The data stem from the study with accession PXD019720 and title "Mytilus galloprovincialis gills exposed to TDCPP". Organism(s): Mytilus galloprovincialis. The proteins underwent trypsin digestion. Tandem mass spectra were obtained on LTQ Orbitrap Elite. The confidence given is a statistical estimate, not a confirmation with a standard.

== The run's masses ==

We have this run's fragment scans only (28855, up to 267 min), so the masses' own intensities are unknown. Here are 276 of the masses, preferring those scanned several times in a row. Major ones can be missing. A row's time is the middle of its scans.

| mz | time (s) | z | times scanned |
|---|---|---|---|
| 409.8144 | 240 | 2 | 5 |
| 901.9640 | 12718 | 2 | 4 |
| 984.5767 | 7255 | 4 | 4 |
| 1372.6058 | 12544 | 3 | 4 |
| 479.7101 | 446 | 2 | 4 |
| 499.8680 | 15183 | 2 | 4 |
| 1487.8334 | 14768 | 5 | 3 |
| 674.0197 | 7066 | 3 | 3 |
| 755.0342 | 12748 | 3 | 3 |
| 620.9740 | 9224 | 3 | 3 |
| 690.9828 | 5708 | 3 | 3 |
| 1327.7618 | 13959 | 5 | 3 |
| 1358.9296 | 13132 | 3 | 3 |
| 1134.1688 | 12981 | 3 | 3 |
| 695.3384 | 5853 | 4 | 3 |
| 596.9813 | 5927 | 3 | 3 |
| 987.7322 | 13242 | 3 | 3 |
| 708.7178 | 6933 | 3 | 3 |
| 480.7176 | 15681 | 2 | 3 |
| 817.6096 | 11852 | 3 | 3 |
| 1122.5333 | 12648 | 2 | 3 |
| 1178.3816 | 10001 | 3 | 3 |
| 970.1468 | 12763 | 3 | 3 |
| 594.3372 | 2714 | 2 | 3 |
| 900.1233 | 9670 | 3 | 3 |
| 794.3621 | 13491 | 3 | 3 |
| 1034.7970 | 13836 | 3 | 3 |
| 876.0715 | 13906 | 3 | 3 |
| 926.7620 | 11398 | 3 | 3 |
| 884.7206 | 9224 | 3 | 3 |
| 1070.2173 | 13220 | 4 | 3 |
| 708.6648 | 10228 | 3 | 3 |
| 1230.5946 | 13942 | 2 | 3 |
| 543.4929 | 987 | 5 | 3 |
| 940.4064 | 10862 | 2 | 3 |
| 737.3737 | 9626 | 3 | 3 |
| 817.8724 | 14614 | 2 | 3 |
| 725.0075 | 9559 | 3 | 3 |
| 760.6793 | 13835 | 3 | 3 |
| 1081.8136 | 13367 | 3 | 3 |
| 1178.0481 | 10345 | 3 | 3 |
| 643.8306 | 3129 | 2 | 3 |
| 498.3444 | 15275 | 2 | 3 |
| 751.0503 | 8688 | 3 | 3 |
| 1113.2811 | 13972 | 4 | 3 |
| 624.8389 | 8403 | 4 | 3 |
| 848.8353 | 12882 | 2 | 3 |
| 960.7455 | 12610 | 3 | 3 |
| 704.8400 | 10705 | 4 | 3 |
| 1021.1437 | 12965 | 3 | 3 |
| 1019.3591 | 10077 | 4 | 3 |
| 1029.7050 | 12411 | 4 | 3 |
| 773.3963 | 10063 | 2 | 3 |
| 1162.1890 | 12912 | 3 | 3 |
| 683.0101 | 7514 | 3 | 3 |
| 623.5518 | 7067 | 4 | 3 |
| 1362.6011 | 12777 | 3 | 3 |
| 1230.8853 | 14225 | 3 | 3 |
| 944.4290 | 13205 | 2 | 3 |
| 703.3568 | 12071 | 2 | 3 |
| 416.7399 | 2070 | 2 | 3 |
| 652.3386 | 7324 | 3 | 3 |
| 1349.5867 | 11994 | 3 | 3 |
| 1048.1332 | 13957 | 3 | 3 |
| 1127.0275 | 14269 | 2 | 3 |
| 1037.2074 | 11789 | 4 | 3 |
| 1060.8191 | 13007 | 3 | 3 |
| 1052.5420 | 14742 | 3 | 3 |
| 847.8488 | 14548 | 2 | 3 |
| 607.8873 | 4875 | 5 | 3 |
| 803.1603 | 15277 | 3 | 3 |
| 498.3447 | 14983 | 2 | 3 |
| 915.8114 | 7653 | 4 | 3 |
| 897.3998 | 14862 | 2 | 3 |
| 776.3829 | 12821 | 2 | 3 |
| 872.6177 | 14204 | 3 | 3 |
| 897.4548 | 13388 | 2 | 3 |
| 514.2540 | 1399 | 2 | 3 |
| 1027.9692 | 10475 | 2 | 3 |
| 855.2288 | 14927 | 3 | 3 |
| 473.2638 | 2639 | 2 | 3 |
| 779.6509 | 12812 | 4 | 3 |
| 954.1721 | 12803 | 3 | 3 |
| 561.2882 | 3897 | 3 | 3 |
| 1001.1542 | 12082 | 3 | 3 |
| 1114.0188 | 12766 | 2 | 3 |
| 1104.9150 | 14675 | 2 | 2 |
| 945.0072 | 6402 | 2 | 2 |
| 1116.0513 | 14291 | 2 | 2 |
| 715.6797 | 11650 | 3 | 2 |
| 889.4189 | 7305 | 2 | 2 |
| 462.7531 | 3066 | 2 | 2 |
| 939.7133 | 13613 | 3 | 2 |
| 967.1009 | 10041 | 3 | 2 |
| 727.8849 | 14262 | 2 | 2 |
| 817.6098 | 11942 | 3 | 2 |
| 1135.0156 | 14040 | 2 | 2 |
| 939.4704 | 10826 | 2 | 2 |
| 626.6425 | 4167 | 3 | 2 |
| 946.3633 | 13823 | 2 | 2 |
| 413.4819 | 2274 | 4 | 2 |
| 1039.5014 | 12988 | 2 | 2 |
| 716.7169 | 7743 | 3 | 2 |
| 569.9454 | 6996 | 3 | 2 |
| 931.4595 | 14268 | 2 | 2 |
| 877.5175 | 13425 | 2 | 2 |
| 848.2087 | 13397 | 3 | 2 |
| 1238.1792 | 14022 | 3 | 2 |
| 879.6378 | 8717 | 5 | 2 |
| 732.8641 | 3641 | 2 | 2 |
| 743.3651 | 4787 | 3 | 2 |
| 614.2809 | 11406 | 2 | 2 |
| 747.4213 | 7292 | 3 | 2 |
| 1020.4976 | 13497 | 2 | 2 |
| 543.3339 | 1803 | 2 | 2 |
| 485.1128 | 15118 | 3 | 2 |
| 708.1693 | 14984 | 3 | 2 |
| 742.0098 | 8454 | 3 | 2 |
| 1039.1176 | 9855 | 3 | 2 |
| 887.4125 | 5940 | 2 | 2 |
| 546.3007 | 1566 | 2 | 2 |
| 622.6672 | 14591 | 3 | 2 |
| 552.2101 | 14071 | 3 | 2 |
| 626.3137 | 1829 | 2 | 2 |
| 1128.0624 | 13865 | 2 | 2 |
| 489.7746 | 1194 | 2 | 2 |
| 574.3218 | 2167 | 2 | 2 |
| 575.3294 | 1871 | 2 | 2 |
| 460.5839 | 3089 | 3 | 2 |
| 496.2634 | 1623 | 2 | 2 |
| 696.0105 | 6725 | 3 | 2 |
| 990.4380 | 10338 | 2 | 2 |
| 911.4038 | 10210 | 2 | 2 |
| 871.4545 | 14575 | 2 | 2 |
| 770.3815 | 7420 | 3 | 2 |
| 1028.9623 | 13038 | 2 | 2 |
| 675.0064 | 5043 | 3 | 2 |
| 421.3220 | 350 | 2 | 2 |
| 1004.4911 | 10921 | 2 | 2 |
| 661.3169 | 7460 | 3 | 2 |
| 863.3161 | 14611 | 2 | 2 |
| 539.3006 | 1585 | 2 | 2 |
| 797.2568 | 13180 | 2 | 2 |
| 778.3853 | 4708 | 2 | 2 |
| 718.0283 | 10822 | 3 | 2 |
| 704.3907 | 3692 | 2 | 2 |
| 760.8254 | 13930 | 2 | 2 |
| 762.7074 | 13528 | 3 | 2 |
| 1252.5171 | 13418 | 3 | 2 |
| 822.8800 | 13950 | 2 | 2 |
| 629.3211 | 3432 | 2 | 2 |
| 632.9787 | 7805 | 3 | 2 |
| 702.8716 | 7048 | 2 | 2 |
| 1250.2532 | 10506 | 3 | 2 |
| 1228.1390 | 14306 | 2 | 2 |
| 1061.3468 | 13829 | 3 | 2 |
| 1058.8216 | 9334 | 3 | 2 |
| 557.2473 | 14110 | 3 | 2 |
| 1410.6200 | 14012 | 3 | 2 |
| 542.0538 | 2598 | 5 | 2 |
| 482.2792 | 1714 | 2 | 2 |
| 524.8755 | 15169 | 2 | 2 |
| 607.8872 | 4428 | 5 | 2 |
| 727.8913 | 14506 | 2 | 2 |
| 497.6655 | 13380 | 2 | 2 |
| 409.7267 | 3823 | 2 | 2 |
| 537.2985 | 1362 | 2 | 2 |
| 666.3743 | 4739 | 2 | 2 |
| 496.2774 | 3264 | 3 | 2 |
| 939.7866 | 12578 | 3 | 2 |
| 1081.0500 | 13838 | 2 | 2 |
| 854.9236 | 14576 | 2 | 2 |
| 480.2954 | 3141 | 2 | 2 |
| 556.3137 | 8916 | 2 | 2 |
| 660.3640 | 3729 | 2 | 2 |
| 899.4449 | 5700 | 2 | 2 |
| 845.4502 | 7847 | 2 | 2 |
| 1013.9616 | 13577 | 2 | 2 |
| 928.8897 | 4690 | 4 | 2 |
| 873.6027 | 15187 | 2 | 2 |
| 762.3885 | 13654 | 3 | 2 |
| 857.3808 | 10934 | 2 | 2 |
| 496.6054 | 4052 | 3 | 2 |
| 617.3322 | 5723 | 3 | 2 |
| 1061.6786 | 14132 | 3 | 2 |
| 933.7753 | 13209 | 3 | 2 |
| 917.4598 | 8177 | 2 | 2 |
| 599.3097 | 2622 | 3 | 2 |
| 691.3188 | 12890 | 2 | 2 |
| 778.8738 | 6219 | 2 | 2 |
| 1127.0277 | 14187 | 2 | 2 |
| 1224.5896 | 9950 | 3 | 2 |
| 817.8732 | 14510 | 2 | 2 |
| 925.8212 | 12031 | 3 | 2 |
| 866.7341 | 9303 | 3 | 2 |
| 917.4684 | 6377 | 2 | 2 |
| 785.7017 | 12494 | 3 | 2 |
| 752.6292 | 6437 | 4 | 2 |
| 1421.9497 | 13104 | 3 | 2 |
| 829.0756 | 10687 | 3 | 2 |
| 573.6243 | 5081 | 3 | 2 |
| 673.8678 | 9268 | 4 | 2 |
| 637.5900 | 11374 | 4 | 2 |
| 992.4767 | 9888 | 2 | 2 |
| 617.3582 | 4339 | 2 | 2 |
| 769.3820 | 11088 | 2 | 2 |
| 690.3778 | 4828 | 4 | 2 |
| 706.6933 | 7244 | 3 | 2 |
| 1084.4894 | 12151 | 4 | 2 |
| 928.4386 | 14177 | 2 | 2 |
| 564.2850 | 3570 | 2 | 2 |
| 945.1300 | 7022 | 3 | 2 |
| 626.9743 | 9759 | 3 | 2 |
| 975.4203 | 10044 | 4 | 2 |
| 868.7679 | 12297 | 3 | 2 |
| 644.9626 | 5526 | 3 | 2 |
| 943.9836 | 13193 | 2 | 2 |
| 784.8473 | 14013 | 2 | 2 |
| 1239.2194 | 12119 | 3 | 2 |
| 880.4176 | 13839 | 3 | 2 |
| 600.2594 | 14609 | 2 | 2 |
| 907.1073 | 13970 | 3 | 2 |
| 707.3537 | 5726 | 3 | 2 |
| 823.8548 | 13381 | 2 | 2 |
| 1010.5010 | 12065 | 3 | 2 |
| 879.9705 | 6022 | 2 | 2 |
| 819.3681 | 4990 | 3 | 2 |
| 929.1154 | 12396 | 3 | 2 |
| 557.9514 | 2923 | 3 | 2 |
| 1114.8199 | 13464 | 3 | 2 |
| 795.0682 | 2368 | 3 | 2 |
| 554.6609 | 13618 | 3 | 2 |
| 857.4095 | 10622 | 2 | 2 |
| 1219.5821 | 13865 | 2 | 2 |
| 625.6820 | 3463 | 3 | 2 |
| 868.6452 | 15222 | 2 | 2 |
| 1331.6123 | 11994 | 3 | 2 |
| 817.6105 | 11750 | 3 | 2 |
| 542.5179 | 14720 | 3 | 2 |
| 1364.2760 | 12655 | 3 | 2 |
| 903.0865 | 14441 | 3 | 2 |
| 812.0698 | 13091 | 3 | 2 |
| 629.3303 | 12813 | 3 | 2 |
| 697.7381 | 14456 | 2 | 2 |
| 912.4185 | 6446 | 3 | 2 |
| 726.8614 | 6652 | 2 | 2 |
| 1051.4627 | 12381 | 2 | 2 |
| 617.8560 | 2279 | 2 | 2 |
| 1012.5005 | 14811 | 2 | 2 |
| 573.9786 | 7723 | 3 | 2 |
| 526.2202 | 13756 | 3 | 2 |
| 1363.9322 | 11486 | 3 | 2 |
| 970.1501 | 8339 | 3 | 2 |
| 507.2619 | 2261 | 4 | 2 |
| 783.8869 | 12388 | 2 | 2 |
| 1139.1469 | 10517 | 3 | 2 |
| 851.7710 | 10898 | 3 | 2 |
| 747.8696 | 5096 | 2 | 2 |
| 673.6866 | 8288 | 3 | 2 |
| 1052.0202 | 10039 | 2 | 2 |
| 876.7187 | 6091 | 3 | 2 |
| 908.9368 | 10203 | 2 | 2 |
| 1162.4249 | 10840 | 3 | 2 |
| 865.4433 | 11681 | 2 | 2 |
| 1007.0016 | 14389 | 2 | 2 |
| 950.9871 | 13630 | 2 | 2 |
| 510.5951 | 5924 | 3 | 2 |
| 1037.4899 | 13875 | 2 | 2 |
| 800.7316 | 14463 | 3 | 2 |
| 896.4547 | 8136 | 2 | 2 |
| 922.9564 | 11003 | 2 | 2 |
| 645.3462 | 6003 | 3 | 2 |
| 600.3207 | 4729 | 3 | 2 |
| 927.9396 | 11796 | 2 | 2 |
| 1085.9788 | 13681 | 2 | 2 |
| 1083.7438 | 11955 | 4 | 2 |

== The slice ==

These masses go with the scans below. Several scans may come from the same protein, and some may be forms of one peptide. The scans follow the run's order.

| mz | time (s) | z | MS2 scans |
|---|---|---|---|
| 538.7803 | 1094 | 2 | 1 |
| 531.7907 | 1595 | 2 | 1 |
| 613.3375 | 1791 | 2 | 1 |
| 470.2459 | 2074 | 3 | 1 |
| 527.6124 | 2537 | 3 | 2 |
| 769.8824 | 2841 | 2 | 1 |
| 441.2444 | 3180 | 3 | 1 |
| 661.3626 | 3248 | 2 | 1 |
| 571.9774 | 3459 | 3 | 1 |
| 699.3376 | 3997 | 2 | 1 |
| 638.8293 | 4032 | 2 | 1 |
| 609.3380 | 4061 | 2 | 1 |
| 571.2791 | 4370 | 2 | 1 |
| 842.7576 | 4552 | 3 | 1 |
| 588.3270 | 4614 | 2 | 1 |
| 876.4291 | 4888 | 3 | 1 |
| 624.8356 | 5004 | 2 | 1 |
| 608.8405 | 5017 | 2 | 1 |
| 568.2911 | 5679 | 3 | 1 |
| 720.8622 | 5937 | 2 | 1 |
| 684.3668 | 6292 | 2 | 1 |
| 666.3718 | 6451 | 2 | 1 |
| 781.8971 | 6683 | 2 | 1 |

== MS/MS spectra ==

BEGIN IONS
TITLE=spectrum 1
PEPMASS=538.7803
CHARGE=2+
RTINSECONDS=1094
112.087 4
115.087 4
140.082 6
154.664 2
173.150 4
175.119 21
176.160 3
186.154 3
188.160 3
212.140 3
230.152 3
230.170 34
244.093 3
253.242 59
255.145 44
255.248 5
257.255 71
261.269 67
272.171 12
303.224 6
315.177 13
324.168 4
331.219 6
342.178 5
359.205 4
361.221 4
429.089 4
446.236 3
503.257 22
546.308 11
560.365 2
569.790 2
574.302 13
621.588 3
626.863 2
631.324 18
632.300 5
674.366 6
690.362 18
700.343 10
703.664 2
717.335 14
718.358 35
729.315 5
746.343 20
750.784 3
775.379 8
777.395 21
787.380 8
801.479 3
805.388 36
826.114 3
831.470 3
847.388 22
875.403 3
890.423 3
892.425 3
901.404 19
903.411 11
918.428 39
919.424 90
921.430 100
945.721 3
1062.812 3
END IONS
Labelled peaks:
mz,ion
112.087,imm. R-NH3
175.119,y1+
230.170,intact tag
255.145,y2-NH3+
272.171,y2+
303.224,a1+
331.219,b1+
342.178,y3-NH3+
359.205,y3+
446.236,y4+
503.257,y5+
546.308,a3+
574.302,b3+
631.324,b4+
632.300,y6+
690.362,a5+
700.343,b5-H2O+
718.358,b5+
729.315,y7-NH3+
746.343,y7+
777.395,a6+
787.380,b6-H2O+
805.388,b6+
Candidates:
* (+229.16)-TNEGSSPR (confident, 99%)
Protein: Uncharacterized protein (MGAL_10B010067, A0A8B6D076)

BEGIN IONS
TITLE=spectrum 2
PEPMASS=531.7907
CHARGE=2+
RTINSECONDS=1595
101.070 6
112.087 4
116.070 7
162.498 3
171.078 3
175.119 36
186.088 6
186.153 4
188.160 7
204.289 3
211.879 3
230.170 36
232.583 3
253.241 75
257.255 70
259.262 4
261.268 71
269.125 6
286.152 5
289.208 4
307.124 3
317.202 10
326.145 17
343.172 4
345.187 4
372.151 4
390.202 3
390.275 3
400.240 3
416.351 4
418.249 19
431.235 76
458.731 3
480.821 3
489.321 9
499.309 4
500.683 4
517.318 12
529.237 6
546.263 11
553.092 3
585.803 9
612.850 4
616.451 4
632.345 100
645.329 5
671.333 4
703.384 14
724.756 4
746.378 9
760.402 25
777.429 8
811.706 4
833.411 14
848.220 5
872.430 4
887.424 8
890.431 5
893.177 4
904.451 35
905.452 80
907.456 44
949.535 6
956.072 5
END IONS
Labelled peaks:
mz,ion
101.070,imm. Q
112.087,imm. R-NH3
175.119,y1+
230.170,intact tag
286.152,y2-NH3+
289.208,a1+
317.202,b1+
343.172,y3-NH3+
372.151,int DAGQ
400.240,b2-H2O+
418.249,b2+
431.235,y4+
489.321,a3+
499.309,b3-H2O+
517.318,b3+
529.237,y5-NH3+
546.263,y5+
632.345,b4+
645.329,y6+
703.384,b5+
746.378,y7+
760.402,b6+
Candidates:
* (+229.16)-STVDAGQR (confident, 99%)
Protein: Spectrin alpha (MGAL_10B045158, A0A8B6D980)

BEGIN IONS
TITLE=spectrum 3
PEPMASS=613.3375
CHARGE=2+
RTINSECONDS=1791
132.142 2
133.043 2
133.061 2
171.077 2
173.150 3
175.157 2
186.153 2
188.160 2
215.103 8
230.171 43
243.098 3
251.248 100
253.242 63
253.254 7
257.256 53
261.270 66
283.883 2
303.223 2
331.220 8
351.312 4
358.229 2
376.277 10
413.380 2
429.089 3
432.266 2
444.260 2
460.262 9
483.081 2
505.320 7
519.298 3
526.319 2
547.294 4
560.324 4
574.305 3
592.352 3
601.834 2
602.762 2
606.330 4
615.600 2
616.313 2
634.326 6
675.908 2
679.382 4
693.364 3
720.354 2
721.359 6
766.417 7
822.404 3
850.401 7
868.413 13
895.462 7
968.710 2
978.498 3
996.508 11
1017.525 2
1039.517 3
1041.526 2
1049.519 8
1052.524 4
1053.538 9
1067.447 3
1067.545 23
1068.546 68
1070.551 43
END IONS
Labelled peaks:
mz,ion
230.171,intact tag
303.223,a1+
331.220,b1+
376.277,y1+
432.266,a2+
460.262,b2+
505.320,y2+
519.298,a3+
547.294,b3+
592.352,y3+
606.330,a4+
616.313,b4-H2O+
634.326,b4+
679.382,y4+
693.364,a5+
721.359,b5+
766.417,y5+
822.404,a6+
850.401,b6+
895.462,y6+
Candidates:
* (+229.16)-TESSSEK(+229.16) (probable, 90%)
Protein: TIR domain-containing protein (MGAL_10B090429, A0A8B6FZ68)

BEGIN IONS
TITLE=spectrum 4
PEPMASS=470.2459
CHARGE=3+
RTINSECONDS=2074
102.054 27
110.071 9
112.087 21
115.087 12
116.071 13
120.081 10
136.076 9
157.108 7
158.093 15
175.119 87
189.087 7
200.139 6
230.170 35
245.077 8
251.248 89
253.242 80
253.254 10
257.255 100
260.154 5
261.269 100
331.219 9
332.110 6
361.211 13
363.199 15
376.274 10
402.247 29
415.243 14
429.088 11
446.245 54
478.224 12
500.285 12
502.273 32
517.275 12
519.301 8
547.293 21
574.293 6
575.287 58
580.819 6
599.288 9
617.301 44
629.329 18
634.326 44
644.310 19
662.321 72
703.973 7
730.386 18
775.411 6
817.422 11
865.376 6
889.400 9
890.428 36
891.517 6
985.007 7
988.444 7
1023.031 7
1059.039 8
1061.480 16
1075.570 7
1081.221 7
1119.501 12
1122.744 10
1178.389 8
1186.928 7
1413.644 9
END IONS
Labelled peaks:
mz,ion
102.054,imm. E
112.087,imm. R-NH3
157.108,y1-H2O+
158.093,y1-NH3+
175.119,y1+
189.087,int ST
230.170,intact tag
245.077,int DE
260.154,y4++
331.219,b1+
332.110,int DES
415.243,y3-NH3+
446.245,b2+
502.273,y4-NH3+
519.301,y4+
547.293,a3+
575.287,b3+
617.301,y5-NH3+
634.326,y5+
644.310,b4-H2O+
662.321,b4+
730.386,y6-NH3+
775.411,b5+
817.422,y7-NH3+
890.428,b6+
1061.480,y9-NH3+
Candidates:
* (+229.16)-TDESLDSTRR (confident, 99%)
Protein: Synaptosomal-associated protein (MGAL_10B074898, A0A8B6G963)

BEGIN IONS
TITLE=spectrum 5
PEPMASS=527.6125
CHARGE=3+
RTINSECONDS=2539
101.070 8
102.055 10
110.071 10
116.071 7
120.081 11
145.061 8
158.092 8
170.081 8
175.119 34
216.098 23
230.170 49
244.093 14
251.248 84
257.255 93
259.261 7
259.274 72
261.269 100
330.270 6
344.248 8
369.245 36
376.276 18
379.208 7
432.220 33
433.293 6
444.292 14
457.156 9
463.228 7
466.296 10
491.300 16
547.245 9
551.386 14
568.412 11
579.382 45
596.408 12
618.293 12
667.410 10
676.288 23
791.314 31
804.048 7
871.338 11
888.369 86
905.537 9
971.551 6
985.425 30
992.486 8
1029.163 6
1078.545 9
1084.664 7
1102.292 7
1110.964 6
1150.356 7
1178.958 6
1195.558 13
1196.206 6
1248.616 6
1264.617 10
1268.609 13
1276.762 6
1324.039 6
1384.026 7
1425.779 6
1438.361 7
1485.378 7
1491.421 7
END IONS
Labelled peaks:
mz,ion
101.070,imm. Q
102.055,imm. E
158.092,y1-NH3+
175.119,y1+
230.170,intact tag
432.220,y3+
457.156,int PDED
466.296,b2-NH3+
547.245,y4+
568.412,a3+
579.382,b3-NH3+
596.408,b3+
676.288,y5+
791.314,y6+
871.338,y7-NH3+
888.369,y7+
905.537,b6+
985.425,y8+
1195.558,y10+
Candidates:
* (+229.16)-RPLPPDEDQER (confident, 99%)
Protein: Solute carrier family 35 member F6 (MGAL_10B033047, A0A8B6CL58)

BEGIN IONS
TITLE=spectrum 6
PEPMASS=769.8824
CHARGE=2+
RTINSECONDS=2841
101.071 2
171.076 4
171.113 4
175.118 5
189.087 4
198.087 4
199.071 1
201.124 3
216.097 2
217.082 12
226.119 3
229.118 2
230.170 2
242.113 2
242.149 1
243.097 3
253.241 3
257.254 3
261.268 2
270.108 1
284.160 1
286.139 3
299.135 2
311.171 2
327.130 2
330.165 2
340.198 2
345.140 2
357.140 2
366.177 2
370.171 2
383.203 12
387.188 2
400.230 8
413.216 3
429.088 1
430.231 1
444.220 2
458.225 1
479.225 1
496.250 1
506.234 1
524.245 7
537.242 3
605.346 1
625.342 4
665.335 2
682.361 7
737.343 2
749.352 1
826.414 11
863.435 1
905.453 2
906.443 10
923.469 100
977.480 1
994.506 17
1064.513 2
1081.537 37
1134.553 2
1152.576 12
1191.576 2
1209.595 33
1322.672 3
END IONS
Labelled peaks:
mz,ion
101.071,imm. Q
171.113,int IG
175.118,y1+
189.087,a2+
198.087,int GAS-H2O
199.071,b2-H2O+
201.124,int DI-CO
216.097,int GAS
217.082,b2+
226.119,int PQ
229.118,int DI
242.113,int PGS
242.149,int IGA
286.139,int DIG
299.135,int PGSG
330.165,b3+
370.171,int SGPQ
383.203,y3-NH3+
387.188,b4+
400.230,y3+
430.231,a5+
458.225,b5+
524.245,int PGSGPQ
625.342,y5+
665.335,y6-NH3+
682.361,y6+
826.414,y8+
905.453,y9-H2O+
906.443,y9-NH3+
923.469,y9+
977.480,y10-NH3+
994.506,y10+
1064.513,y11-NH3+
1081.537,y11+
1152.576,y12+
1191.576,y13-H2O+
1209.595,y13+
1322.672,y14+
Candidates:
* TDIGASAPGSGPQPQR (confident, 99%)
Protein: Uncharacterized protein (MGAL_10B020945, A0A8B6FME8)

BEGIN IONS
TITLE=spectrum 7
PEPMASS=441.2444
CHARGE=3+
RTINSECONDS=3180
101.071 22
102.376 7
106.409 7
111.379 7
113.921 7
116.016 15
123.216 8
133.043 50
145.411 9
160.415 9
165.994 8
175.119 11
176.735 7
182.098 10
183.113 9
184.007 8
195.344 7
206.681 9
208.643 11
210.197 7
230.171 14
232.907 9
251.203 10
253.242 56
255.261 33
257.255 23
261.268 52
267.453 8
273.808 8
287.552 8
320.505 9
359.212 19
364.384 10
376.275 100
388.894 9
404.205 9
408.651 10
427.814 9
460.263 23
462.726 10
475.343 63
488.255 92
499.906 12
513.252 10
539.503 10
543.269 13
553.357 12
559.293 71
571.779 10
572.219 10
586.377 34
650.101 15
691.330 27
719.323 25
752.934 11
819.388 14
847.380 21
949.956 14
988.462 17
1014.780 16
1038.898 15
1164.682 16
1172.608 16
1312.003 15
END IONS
Labelled peaks:
mz,ion
101.071,imm. Q
133.043,imm. C(cam)
230.171,intact tag
359.212,b1+
376.275,y1+
460.263,a2+
475.343,y2+
488.255,b2+
559.293,b3+
586.377,y3-NH3+
691.330,a4+
719.323,b4+
819.388,a5+
847.380,b5+
Candidates:
* (+229.16)-EEAC(+57.02)QVK(+229.16) (confident, 99%)
Protein: Uncharacterized protein (MGAL_10B077028, A0A8B6EEE8)

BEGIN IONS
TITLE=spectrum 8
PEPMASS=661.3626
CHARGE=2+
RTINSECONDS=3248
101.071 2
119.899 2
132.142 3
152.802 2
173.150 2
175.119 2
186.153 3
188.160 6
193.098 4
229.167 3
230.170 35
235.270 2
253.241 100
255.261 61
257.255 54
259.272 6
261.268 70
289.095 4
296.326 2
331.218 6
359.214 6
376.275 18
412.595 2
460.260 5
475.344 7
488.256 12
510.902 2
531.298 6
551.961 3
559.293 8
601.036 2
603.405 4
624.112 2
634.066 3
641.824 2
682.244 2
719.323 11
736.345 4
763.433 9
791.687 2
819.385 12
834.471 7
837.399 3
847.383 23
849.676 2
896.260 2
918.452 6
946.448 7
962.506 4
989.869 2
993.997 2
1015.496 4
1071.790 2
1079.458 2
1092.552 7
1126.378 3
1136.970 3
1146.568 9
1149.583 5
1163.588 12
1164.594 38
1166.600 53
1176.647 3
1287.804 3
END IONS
The same neutral mass as scan 7, at another charge. The peaks in common include scan 7's b1+, b2+, b3+, b4+, b5+, y1+ and y2+.
Labelled peaks:
mz,ion
101.071,imm. Q
230.170,intact tag
331.218,a1+
359.214,b1+
376.275,y1+
460.260,a2+
475.344,y2+
488.256,b2+
531.298,a3+
559.293,b3+
603.405,y3+
719.323,b4+
763.433,y4+
819.385,a5+
834.471,y5+
847.383,b5+
918.452,a6+
946.448,b6+
Candidates:
* (+229.16)-EEAC(+57.02)QVK(+229.16) (confident, 99%)
Protein: Uncharacterized protein (MGAL_10B077028, A0A8B6EEE8)

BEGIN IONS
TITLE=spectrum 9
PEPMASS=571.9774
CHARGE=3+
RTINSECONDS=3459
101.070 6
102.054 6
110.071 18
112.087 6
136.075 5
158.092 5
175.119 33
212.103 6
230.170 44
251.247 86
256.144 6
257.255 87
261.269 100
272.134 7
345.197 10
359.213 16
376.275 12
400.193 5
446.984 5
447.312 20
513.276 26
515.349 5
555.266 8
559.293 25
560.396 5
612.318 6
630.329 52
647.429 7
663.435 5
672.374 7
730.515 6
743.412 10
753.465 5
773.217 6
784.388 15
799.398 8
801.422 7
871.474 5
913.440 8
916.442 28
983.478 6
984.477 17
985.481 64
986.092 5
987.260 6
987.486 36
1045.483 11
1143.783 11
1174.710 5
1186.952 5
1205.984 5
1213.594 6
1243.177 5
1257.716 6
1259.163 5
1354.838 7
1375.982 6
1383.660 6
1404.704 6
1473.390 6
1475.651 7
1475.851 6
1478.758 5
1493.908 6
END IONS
Labelled peaks:
mz,ion
102.054,imm. E
110.071,imm. H
112.087,imm. R-NH3
158.092,y1-NH3+
175.119,y1+
230.170,intact tag
345.197,b1+
515.349,y2-NH3+
559.293,b3+
672.374,b4+
801.422,b5+
916.442,b6+
1045.483,b7+
Candidates:
* (+229.16)-DVDLEDEHK(+229.16)R (confident, 99%)
Protein: Spectrin alpha (MGAL_10B045158, A0A8B6D980)

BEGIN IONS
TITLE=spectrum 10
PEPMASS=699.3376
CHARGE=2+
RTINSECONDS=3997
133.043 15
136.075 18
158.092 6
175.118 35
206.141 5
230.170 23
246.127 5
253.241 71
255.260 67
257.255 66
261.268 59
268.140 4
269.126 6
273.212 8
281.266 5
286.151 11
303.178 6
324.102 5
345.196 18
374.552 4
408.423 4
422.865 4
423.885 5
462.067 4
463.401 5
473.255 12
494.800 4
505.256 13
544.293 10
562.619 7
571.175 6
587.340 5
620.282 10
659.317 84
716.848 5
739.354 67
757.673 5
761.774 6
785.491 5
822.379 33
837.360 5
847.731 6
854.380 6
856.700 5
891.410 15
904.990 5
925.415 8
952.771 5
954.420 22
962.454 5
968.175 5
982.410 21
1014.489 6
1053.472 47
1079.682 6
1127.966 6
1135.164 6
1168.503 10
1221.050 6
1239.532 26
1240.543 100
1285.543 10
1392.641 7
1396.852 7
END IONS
Labelled peaks:
mz,ion
133.043,imm. C(cam)
136.075,imm. Y
158.092,y1-NH3+
175.118,y1+
230.170,intact tag
286.151,y2-NH3+
303.178,y2+
345.196,b1+
473.255,b2+
544.293,b3+
659.317,b4+
739.354,y5+
822.379,b5+
837.360,y6-NH3+
854.380,y6+
925.415,y7+
954.420,a6+
982.410,b6+
1053.472,y8+
Candidates:
* (+229.16)-DQADYC(+57.02)IQR (confident, 99%)
Protein: Spectrin alpha (MGAL_10B045158, A0A8B6D980)

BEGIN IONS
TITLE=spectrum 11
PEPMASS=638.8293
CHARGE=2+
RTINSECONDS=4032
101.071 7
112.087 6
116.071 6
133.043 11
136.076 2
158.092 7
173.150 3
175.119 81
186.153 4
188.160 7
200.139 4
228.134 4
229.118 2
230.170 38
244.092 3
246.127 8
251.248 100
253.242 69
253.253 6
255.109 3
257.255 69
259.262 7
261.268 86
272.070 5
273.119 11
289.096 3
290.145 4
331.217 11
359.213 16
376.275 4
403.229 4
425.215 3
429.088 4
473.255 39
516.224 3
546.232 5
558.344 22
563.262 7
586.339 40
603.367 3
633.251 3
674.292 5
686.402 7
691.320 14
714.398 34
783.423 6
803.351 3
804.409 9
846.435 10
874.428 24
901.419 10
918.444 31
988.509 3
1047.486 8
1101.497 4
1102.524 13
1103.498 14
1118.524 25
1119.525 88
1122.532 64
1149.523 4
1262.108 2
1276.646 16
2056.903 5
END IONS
Labelled peaks:
mz,ion
101.071,imm. Q
112.087,imm. R-NH3
133.043,imm. C(cam)
158.092,y1-NH3+
175.119,y1+
230.170,intact tag
273.119,y2-NH3+
290.145,y2+
331.217,a1+
359.213,b1+
403.229,y3+
473.255,b2+
516.224,int NIQC(+57.02)
546.232,y4-NH3+
558.344,a3+
563.262,y4+
586.339,b3+
674.292,y5-NH3+
686.402,a4+
691.320,y5+
714.398,b4+
804.409,y6+
846.435,a5+
874.428,b5+
901.419,y7-NH3+
918.444,y7+
1276.646,precursor+
Candidates:
* (+229.16)-ENIQC(+57.02)IDR (confident, 99%)
Protein: TROVE domain-containing protein (AM593_04239, A0A3L5TT78)

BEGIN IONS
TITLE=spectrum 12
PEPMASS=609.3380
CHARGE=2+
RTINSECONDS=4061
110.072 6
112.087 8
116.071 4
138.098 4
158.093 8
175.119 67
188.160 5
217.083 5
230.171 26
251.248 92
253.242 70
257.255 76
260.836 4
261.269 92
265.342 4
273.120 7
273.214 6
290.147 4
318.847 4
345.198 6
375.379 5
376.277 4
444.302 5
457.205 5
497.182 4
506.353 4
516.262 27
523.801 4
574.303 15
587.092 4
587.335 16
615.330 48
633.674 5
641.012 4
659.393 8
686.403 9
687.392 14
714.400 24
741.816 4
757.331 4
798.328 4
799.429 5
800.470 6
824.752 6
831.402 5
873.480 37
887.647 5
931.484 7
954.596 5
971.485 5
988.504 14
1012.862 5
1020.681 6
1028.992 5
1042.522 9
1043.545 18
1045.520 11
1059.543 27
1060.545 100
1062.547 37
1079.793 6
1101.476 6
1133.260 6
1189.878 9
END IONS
Labelled peaks:
mz,ion
112.087,imm. R-NH3
158.093,y1-NH3+
175.119,y1+
230.171,intact tag
273.120,y2-NH3+
290.147,y2+
345.198,b1+
516.262,b3+
587.335,a4+
615.330,b4+
686.403,a5+
714.400,b5+
799.429,y7-NH3+
873.480,y8+
Candidates:
* (+229.16)-DGNVVITDR (probable, 85%)
Protein: Uncharacterized protein (MGAL_10B016429, A0A8B6CE69)

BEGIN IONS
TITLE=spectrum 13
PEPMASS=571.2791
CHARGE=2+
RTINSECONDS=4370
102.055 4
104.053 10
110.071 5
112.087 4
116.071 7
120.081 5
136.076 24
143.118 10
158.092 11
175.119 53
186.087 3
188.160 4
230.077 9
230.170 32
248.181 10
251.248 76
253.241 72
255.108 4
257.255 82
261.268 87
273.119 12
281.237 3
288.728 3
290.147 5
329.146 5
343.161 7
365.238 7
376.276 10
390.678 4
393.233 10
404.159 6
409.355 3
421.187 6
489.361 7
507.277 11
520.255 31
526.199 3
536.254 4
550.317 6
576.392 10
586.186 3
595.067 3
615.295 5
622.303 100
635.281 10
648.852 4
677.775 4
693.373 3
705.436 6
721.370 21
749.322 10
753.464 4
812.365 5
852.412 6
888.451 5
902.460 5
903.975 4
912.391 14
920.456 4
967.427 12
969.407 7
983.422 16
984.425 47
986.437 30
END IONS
Labelled peaks:
mz,ion
104.053,imm. M
112.087,imm. R-NH3
136.076,imm. Y
158.092,y1-NH3+
175.119,y1+
230.170,intact tag
273.119,y2-NH3+
290.147,y2+
329.146,int NDV
365.238,a1+
393.233,b1+
404.159,y3-NH3+
421.187,y3+
507.277,b2+
520.255,y4+
622.303,b3+
635.281,y5+
693.373,a4+
721.370,b4+
749.322,y6+
852.412,b5+
Candidates:
* (+229.16)-YNDVMDR (confident, 99%)
Protein: Spectrin alpha (MGAL_10B045158, A0A8B6D980)

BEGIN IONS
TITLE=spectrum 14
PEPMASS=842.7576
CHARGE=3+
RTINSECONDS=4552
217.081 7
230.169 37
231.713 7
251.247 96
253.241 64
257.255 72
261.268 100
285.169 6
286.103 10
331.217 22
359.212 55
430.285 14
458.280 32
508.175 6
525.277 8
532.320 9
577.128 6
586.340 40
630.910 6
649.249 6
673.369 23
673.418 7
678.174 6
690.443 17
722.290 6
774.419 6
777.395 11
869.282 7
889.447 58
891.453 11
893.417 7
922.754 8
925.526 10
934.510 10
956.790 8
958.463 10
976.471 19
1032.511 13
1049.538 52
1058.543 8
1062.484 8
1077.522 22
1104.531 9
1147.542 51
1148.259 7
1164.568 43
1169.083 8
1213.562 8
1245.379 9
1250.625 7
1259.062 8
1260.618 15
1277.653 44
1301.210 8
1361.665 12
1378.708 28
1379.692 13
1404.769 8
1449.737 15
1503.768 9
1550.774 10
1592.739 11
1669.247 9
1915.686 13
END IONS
Labelled peaks:
mz,ion
217.081,int TD
230.169,intact tag
331.217,a1+
359.212,b1+
430.285,a2+
458.280,b2+
525.277,y7++
586.340,b3+
673.369,b4+
673.418,y4-NH3+
690.443,y4+
774.419,b5+
889.447,b6+
934.510,y6+
958.463,b7-H2O+
976.471,b7+
1032.511,y7-NH3+
1049.538,y7+
1077.522,b8+
1147.542,y8-NH3+
1164.568,y8+
1260.618,y9-NH3+
1277.653,y9+
1361.665,y10-NH3+
1378.708,y10+
1449.737,y11+
1550.774,y12+
1592.739,b13+
Candidates:
* (+229.16)-EVQSTDSTATIDDEDTK(+229.16)GR (confident, 99%)
Protein: calcium/calmodulin-dependent protein kinase (MGAL_10B033051, A0A8B6CT41)

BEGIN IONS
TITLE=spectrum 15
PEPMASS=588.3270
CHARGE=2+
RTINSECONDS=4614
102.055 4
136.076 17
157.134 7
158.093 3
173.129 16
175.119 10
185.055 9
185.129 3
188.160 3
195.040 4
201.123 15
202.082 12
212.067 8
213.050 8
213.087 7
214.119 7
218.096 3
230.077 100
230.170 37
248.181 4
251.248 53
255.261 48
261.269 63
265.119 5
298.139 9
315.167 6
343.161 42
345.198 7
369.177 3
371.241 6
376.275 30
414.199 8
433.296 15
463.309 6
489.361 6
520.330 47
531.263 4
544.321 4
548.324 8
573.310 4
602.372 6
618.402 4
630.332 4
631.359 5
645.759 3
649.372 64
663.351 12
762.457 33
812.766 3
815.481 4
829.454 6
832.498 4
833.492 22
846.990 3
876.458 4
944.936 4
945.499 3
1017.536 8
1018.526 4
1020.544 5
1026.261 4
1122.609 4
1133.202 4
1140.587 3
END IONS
Labelled peaks:
mz,ion
102.055,imm. E
157.134,int LA-CO
185.129,int LA
202.082,a2+
212.067,b2-H2O+
213.050,b2-NH3+
230.077,b2+
230.170,intact tag
315.167,a3+
343.161,b3+
376.275,y1+
414.199,b4+
463.309,y2+
520.330,y3+
631.359,y4-H2O+
649.372,y4+
762.457,y5+
815.481,y6-H2O+
833.492,y6+
Candidates:
* DNLAIEGSK(+229.16) (confident, 99%)
Protein: Myeloid leukemia factor 1 (MGAL_10B001695, A0A8B6BGN5)

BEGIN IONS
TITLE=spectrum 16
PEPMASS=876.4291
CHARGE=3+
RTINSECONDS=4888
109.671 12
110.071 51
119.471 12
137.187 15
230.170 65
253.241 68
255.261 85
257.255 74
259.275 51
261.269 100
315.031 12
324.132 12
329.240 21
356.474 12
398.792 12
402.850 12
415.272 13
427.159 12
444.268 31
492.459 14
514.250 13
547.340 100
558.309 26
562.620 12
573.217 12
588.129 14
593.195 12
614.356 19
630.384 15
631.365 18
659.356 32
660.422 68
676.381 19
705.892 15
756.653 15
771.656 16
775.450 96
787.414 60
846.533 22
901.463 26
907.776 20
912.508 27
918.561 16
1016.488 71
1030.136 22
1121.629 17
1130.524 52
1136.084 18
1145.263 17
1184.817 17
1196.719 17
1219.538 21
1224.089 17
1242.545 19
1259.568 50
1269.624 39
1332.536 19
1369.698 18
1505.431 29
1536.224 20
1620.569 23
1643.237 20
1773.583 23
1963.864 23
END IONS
Labelled peaks:
mz,ion
110.071,imm. H
230.170,intact tag
324.132,int DAH
329.240,b1+
444.268,b2+
547.340,y3+
558.309,b3+
631.365,a4+
659.356,b4+
660.422,y4+
775.450,y5+
787.414,b5+
901.463,b6+
912.508,y6+
1016.488,b7+
1130.524,b8+
1242.545,b9-NH3+
1259.568,b9+
1269.624,y10+
Candidates:
* (+229.16)-VDNTQNDNEVGNDAHDIGNK(+229.16) (confident, 99%)
Protein: SAM domain-containing protein (MGAL_10B032726, A0A8B6EMG7)

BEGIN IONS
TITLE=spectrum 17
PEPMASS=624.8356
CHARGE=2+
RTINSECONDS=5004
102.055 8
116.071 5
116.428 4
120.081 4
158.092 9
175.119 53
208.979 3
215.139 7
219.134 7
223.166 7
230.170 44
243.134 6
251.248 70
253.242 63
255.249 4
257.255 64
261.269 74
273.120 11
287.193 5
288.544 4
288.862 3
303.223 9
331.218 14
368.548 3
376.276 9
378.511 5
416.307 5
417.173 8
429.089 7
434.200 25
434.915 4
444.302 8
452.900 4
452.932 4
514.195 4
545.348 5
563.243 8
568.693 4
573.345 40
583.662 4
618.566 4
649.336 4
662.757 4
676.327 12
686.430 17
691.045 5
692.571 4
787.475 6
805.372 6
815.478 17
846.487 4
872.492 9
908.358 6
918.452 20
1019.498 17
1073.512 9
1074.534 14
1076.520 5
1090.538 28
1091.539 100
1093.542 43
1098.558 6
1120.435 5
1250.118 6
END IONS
Labelled peaks:
mz,ion
102.055,imm. E
158.092,y1-NH3+
175.119,y1+
230.170,intact tag
273.120,y2-NH3+
303.223,a1+
331.218,b1+
416.307,a2+
417.173,y4-NH3+
434.200,y4+
444.302,b2+
545.348,a3+
563.243,y5+
573.345,b3+
676.327,y6+
686.430,b4+
787.475,a5+
805.372,y7+
815.478,b5+
872.492,b6+
918.452,y8+
Candidates:
* (+229.16)-TLELEGSDR (confident, 99%)
Protein: non-specific serine/threonine protein kinase (MGAL_10B037086, A0A8B6CJ65)

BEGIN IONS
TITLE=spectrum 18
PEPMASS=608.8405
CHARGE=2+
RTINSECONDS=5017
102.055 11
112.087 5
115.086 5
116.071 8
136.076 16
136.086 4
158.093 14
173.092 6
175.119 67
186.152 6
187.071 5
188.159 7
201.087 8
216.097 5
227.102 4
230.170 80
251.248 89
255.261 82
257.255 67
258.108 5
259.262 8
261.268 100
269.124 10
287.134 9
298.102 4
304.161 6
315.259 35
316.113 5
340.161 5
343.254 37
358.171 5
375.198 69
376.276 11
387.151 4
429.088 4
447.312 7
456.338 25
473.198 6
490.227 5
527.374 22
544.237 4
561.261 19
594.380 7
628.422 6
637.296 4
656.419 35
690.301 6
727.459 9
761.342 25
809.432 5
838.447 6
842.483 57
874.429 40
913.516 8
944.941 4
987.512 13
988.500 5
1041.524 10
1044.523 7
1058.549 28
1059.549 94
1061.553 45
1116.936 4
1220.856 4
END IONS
Labelled peaks:
mz,ion
102.055,imm. E
112.087,imm. R-NH3
158.093,y1-NH3+
175.119,y1+
230.170,intact tag
258.108,int ADA
287.134,y2-NH3+
298.102,int EAD-H2O
304.161,y2+
315.259,a1+
316.113,int EAD
343.254,b1+
358.171,y3-NH3+
375.198,y3+
387.151,int AEAD
456.338,b2+
473.198,y4-NH3+
490.227,y4+
527.374,b3+
544.237,y5-NH3+
561.261,y5+
628.422,a4+
656.419,b4+
690.301,y6+
727.459,b5+
761.342,y7+
842.483,b6+
874.429,y8+
913.516,b7+
Candidates:
* (+229.16)-IIAEADAER (confident, 99%)
Protein: Cilia- and flagella-associated protein 58 central coiled coil domain-containing protein (MGAL_10B051439, A0A8B6DNA9)

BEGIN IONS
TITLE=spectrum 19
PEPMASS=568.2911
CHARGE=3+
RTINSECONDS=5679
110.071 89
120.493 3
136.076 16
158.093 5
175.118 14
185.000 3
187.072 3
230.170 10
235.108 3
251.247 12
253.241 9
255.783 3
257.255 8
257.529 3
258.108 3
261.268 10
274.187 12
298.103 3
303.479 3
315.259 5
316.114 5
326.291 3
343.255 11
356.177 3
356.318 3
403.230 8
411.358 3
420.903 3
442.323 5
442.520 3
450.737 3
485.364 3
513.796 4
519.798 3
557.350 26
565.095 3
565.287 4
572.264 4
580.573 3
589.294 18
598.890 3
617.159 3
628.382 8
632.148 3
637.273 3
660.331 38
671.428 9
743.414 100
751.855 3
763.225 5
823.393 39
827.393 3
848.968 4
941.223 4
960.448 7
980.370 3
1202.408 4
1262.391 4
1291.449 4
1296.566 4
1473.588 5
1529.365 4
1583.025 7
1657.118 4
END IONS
Labelled peaks:
mz,ion
110.071,imm. H
136.076,imm. Y
158.093,y1-NH3+
175.118,y1+
187.072,int DA
230.170,intact tag
235.108,int YA
258.108,int AAD
274.187,y2+
298.103,int ADE-H2O
315.259,a1+
316.114,int ADE
343.255,b1+
403.230,y3+
442.323,b2+
557.350,b3+
572.264,y5-NH3+
589.294,y5+
628.382,b4+
660.331,y6+
743.414,b5+
823.393,y7+
960.448,y8+
Candidates:
* (+229.16)-LVDADHYAADEVR (confident, 99%)
Protein: Spectrin alpha (MGAL_10B045158, A0A8B6D980)

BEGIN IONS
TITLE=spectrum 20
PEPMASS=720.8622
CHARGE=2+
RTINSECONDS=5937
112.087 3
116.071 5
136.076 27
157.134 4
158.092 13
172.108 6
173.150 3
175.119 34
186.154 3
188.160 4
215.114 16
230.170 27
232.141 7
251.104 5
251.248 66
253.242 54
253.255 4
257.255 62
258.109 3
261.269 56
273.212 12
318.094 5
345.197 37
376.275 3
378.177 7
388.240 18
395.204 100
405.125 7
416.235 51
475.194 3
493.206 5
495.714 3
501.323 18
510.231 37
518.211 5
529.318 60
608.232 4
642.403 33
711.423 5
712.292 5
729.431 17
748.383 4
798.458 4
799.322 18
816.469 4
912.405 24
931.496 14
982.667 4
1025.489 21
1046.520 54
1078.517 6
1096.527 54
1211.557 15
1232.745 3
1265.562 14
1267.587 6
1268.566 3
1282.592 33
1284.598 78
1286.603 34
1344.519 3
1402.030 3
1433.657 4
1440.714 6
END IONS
Labelled peaks:
mz,ion
112.087,imm. R-NH3
136.076,imm. Y
158.092,y1-NH3+
175.119,y1+
215.114,y2-NH3+
230.170,intact tag
232.141,y2+
318.094,int SDD
345.197,b1+
378.177,y3-NH3+
388.240,a2+
395.204,y3+
405.125,int SSDD
416.235,b2+
493.206,y4-NH3+
501.323,a3+
510.231,y4+
529.318,b3+
608.232,y5-NH3+
642.403,b4+
711.423,b5-H2O+
712.292,y6+
729.431,b5+
798.458,b6-H2O+
799.322,y7+
816.469,b6+
912.405,y8+
931.496,b7+
1025.489,y9+
1046.520,b8+
1078.517,y10-H2O+
1096.527,y10+
1440.714,precursor+
Candidates:
* (+229.16)-DAILSSDDYGR (confident, 99%)
Protein: Spectrin alpha (MGAL_10B045158, A0A8B6D980)

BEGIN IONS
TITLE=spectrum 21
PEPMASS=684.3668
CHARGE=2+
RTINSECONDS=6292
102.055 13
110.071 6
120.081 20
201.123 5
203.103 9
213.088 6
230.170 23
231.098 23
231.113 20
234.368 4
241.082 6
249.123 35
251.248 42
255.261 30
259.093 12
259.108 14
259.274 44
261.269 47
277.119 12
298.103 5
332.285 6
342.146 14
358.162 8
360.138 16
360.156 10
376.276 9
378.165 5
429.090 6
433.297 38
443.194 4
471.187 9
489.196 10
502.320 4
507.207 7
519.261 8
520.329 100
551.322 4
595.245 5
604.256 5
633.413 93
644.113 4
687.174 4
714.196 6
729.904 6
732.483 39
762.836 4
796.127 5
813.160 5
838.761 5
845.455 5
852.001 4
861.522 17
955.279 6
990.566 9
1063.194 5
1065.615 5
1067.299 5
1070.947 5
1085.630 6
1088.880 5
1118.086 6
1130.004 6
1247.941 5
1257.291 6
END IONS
Labelled peaks:
mz,ion
102.055,a1+
120.081,imm. F
201.123,int IS
203.103,int TE-CO
213.088,int TE-H2O
230.170,intact tag
231.098,int TE
241.082,int EE-H2O
249.123,a2+
259.093,int EE
259.108,b2-H2O+
277.119,b2+
358.162,int EEV
360.138,int TEE
360.156,b3-H2O+
376.276,y1+
378.165,b3+
433.297,y2+
489.196,b4-H2O+
502.320,y3-H2O+
507.207,b4+
520.329,y3+
633.413,y4+
732.483,y5+
861.522,y6+
990.566,y7+
Candidates:
* EFTEEVISGK(+229.16) (confident, 99%)
Protein: Glucose-6-phosphate isomerase (MGAL_10B071331, A0A8B6H328)

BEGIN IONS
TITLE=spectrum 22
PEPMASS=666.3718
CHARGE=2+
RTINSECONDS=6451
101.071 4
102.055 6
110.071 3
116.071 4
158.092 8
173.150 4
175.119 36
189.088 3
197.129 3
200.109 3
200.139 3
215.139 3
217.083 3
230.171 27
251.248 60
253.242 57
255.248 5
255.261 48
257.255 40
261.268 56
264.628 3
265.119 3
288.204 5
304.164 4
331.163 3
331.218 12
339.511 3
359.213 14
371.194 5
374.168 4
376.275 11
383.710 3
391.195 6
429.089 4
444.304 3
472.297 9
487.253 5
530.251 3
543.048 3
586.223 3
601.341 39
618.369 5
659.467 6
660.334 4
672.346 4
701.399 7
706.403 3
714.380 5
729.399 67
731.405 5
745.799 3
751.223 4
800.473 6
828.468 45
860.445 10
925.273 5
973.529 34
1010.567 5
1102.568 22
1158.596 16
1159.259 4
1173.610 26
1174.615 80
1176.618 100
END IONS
Labelled peaks:
mz,ion
101.071,imm. Q
102.055,imm. E
158.092,y1-NH3+
175.119,y1+
230.171,intact tag
304.164,y2+
331.218,a1+
359.213,b1+
371.194,int LEQ
374.168,y3-NH3+
391.195,y3+
444.304,a2+
472.297,b2+
487.253,y4-NH3+
601.341,b3+
701.399,a4+
714.380,y6-NH3+
729.399,b4+
731.405,y6+
800.473,a5+
828.468,b5+
860.445,y7+
973.529,y8+
1010.567,b7-H2O+
Candidates:
* (+229.16)-ELEQVISER (confident, 99%)
Protein: Cilia- and flagella-associated protein 58 central coiled coil domain-containing protein (MGAL_10B051439, A0A8B6DNA9)

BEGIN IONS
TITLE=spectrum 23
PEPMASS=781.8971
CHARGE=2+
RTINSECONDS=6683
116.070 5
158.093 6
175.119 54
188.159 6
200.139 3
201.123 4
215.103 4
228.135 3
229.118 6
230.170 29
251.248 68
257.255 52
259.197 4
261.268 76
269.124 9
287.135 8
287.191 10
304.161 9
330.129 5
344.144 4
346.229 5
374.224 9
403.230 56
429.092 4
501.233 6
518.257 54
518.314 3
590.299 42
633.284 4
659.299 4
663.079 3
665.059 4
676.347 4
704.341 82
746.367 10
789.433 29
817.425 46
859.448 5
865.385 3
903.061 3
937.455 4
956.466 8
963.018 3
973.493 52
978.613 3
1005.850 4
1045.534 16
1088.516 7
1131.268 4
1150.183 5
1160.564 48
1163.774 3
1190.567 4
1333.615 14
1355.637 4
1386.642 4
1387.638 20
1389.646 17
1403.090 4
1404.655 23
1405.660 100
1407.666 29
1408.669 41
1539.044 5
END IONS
Labelled peaks:
mz,ion
158.093,y1-NH3+
175.119,y1+
200.139,int NI-CO
201.123,int ID-CO
215.103,int DV
228.135,int NI
229.118,int ID
230.170,intact tag
259.197,a1+
287.135,y2-NH3+
287.191,b1+
304.161,y2+
330.129,int DDV
344.144,int IDD
346.229,a2+
374.224,b2+
403.230,y3+
501.233,y4-NH3+
518.257,y4+
590.299,b4+
633.284,y5+
676.347,a5+
704.341,b5+
746.367,y6+
789.433,a6+
817.425,b6+
859.448,y7+
956.466,y8-NH3+
973.493,y8+
1045.534,b8+
1088.516,y9+
1160.564,b9+
Candidates:
* (+229.16)-GSTDNIIDDVER (confident, 99%)
Protein: T-complex protein 1 subunit theta (MGAL_10B079740, A0A8B6CDY5)

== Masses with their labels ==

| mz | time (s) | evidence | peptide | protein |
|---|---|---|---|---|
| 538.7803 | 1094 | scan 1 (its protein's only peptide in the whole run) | (+229.16)-TNEGSSPR | Uncharacterized protein (A0A8B6D076) (rests on one peptide) |
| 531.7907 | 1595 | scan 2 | (+229.16)-STVDAGQR | Spectrin alpha (A0A8B6D980) |
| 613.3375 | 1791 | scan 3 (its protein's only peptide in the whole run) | (+229.16)-TESSSEK(+229.16) | TIR domain-containing protein (A0A8B6FZ68) (rests on one peptide) |
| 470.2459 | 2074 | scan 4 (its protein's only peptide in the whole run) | (+229.16)-TDESLDSTRR | Synaptosomal-associated protein (A0A8B6G963) (rests on one peptide) |
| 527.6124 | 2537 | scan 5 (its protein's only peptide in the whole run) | (+229.16)-RPLPPDEDQER | Solute carrier family 35 member F6 (A0A8B6CL58) (rests on one peptide) |
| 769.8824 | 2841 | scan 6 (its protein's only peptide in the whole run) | TDIGASAPGSGPQPQR | Uncharacterized protein (A0A8B6FME8) (rests on one peptide) |
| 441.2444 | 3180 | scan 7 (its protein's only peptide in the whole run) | (+229.16)-EEAC(+57.02)QVK(+229.16) | Uncharacterized protein (A0A8B6EEE8) (rests on one peptide) |
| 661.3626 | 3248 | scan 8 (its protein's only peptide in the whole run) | (+229.16)-EEAC(+57.02)QVK(+229.16) | Uncharacterized protein (A0A8B6EEE8) (rests on one peptide) |
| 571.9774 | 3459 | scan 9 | (+229.16)-DVDLEDEHK(+229.16)R | Spectrin alpha (A0A8B6D980) |
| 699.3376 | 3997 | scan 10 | (+229.16)-DQADYC(+57.02)IQR | Spectrin alpha (A0A8B6D980) |
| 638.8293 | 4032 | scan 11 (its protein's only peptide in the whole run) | (+229.16)-ENIQC(+57.02)IDR | TROVE domain-containing protein (A0A3L5TT78) (rests on one peptide) |
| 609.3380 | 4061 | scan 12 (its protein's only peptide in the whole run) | (+229.16)-DGNVVITDR | Uncharacterized protein (A0A8B6CE69) (rests on one peptide) |
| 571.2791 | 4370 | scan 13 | (+229.16)-YNDVMDR | Spectrin alpha (A0A8B6D980) |
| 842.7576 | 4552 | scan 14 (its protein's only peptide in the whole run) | (+229.16)-EVQSTDSTATIDDEDTK(+229.16)GR | calcium/calmodulin-dependent protein kinase (A0A8B6CT41) (rests on one peptide) |
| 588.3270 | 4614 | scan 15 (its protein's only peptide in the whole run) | DNLAIEGSK(+229.16) | Myeloid leukemia factor 1 (A0A8B6BGN5) (rests on one peptide) |
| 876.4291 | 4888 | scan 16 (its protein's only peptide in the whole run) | (+229.16)-VDNTQNDNEVGNDAHDIGNK(+229.16) | SAM domain-containing protein (A0A8B6EMG7) (rests on one peptide) |
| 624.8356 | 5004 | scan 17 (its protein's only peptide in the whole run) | (+229.16)-TLELEGSDR | non-specific serine/threonine protein kinase (A0A8B6CJ65) (rests on one peptide) |
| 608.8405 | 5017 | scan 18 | (+229.16)-IIAEADAER | Cilia- and flagella-associated protein 58 central coiled coil domain-containing protein (A0A8B6DNA9) |
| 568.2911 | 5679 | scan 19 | (+229.16)-LVDADHYAADEVR | Spectrin alpha (A0A8B6D980) |
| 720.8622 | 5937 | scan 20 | (+229.16)-DAILSSDDYGR | Spectrin alpha (A0A8B6D980) |
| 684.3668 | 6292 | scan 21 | EFTEEVISGK(+229.16) | Glucose-6-phosphate isomerase (A0A8B6H328) |
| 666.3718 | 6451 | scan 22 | (+229.16)-ELEQVISER | Cilia- and flagella-associated protein 58 central coiled coil domain-containing protein (A0A8B6DNA9) |
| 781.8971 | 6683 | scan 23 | (+229.16)-GSTDNIIDDVER | T-complex protein 1 subunit theta (A0A8B6CDY5) |

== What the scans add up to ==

- Scans 2, 9, 10, 13, 19 and 20: 6 peptides of Spectrin alpha (MGAL_10B045158, A0A8B6D980). These scans cover residues 278-288, 422-442, 2003-2009, 2135-2144 and 2375-2383 of its 2411 residues.
- Scans 18 and 22: 2 peptides of Cilia- and flagella-associated protein 58 central coiled coil domain-containing protein (MGAL_10B051439, A0A8B6DNA9). These scans cover residues 589-597 and 603-611 of its 876 residues.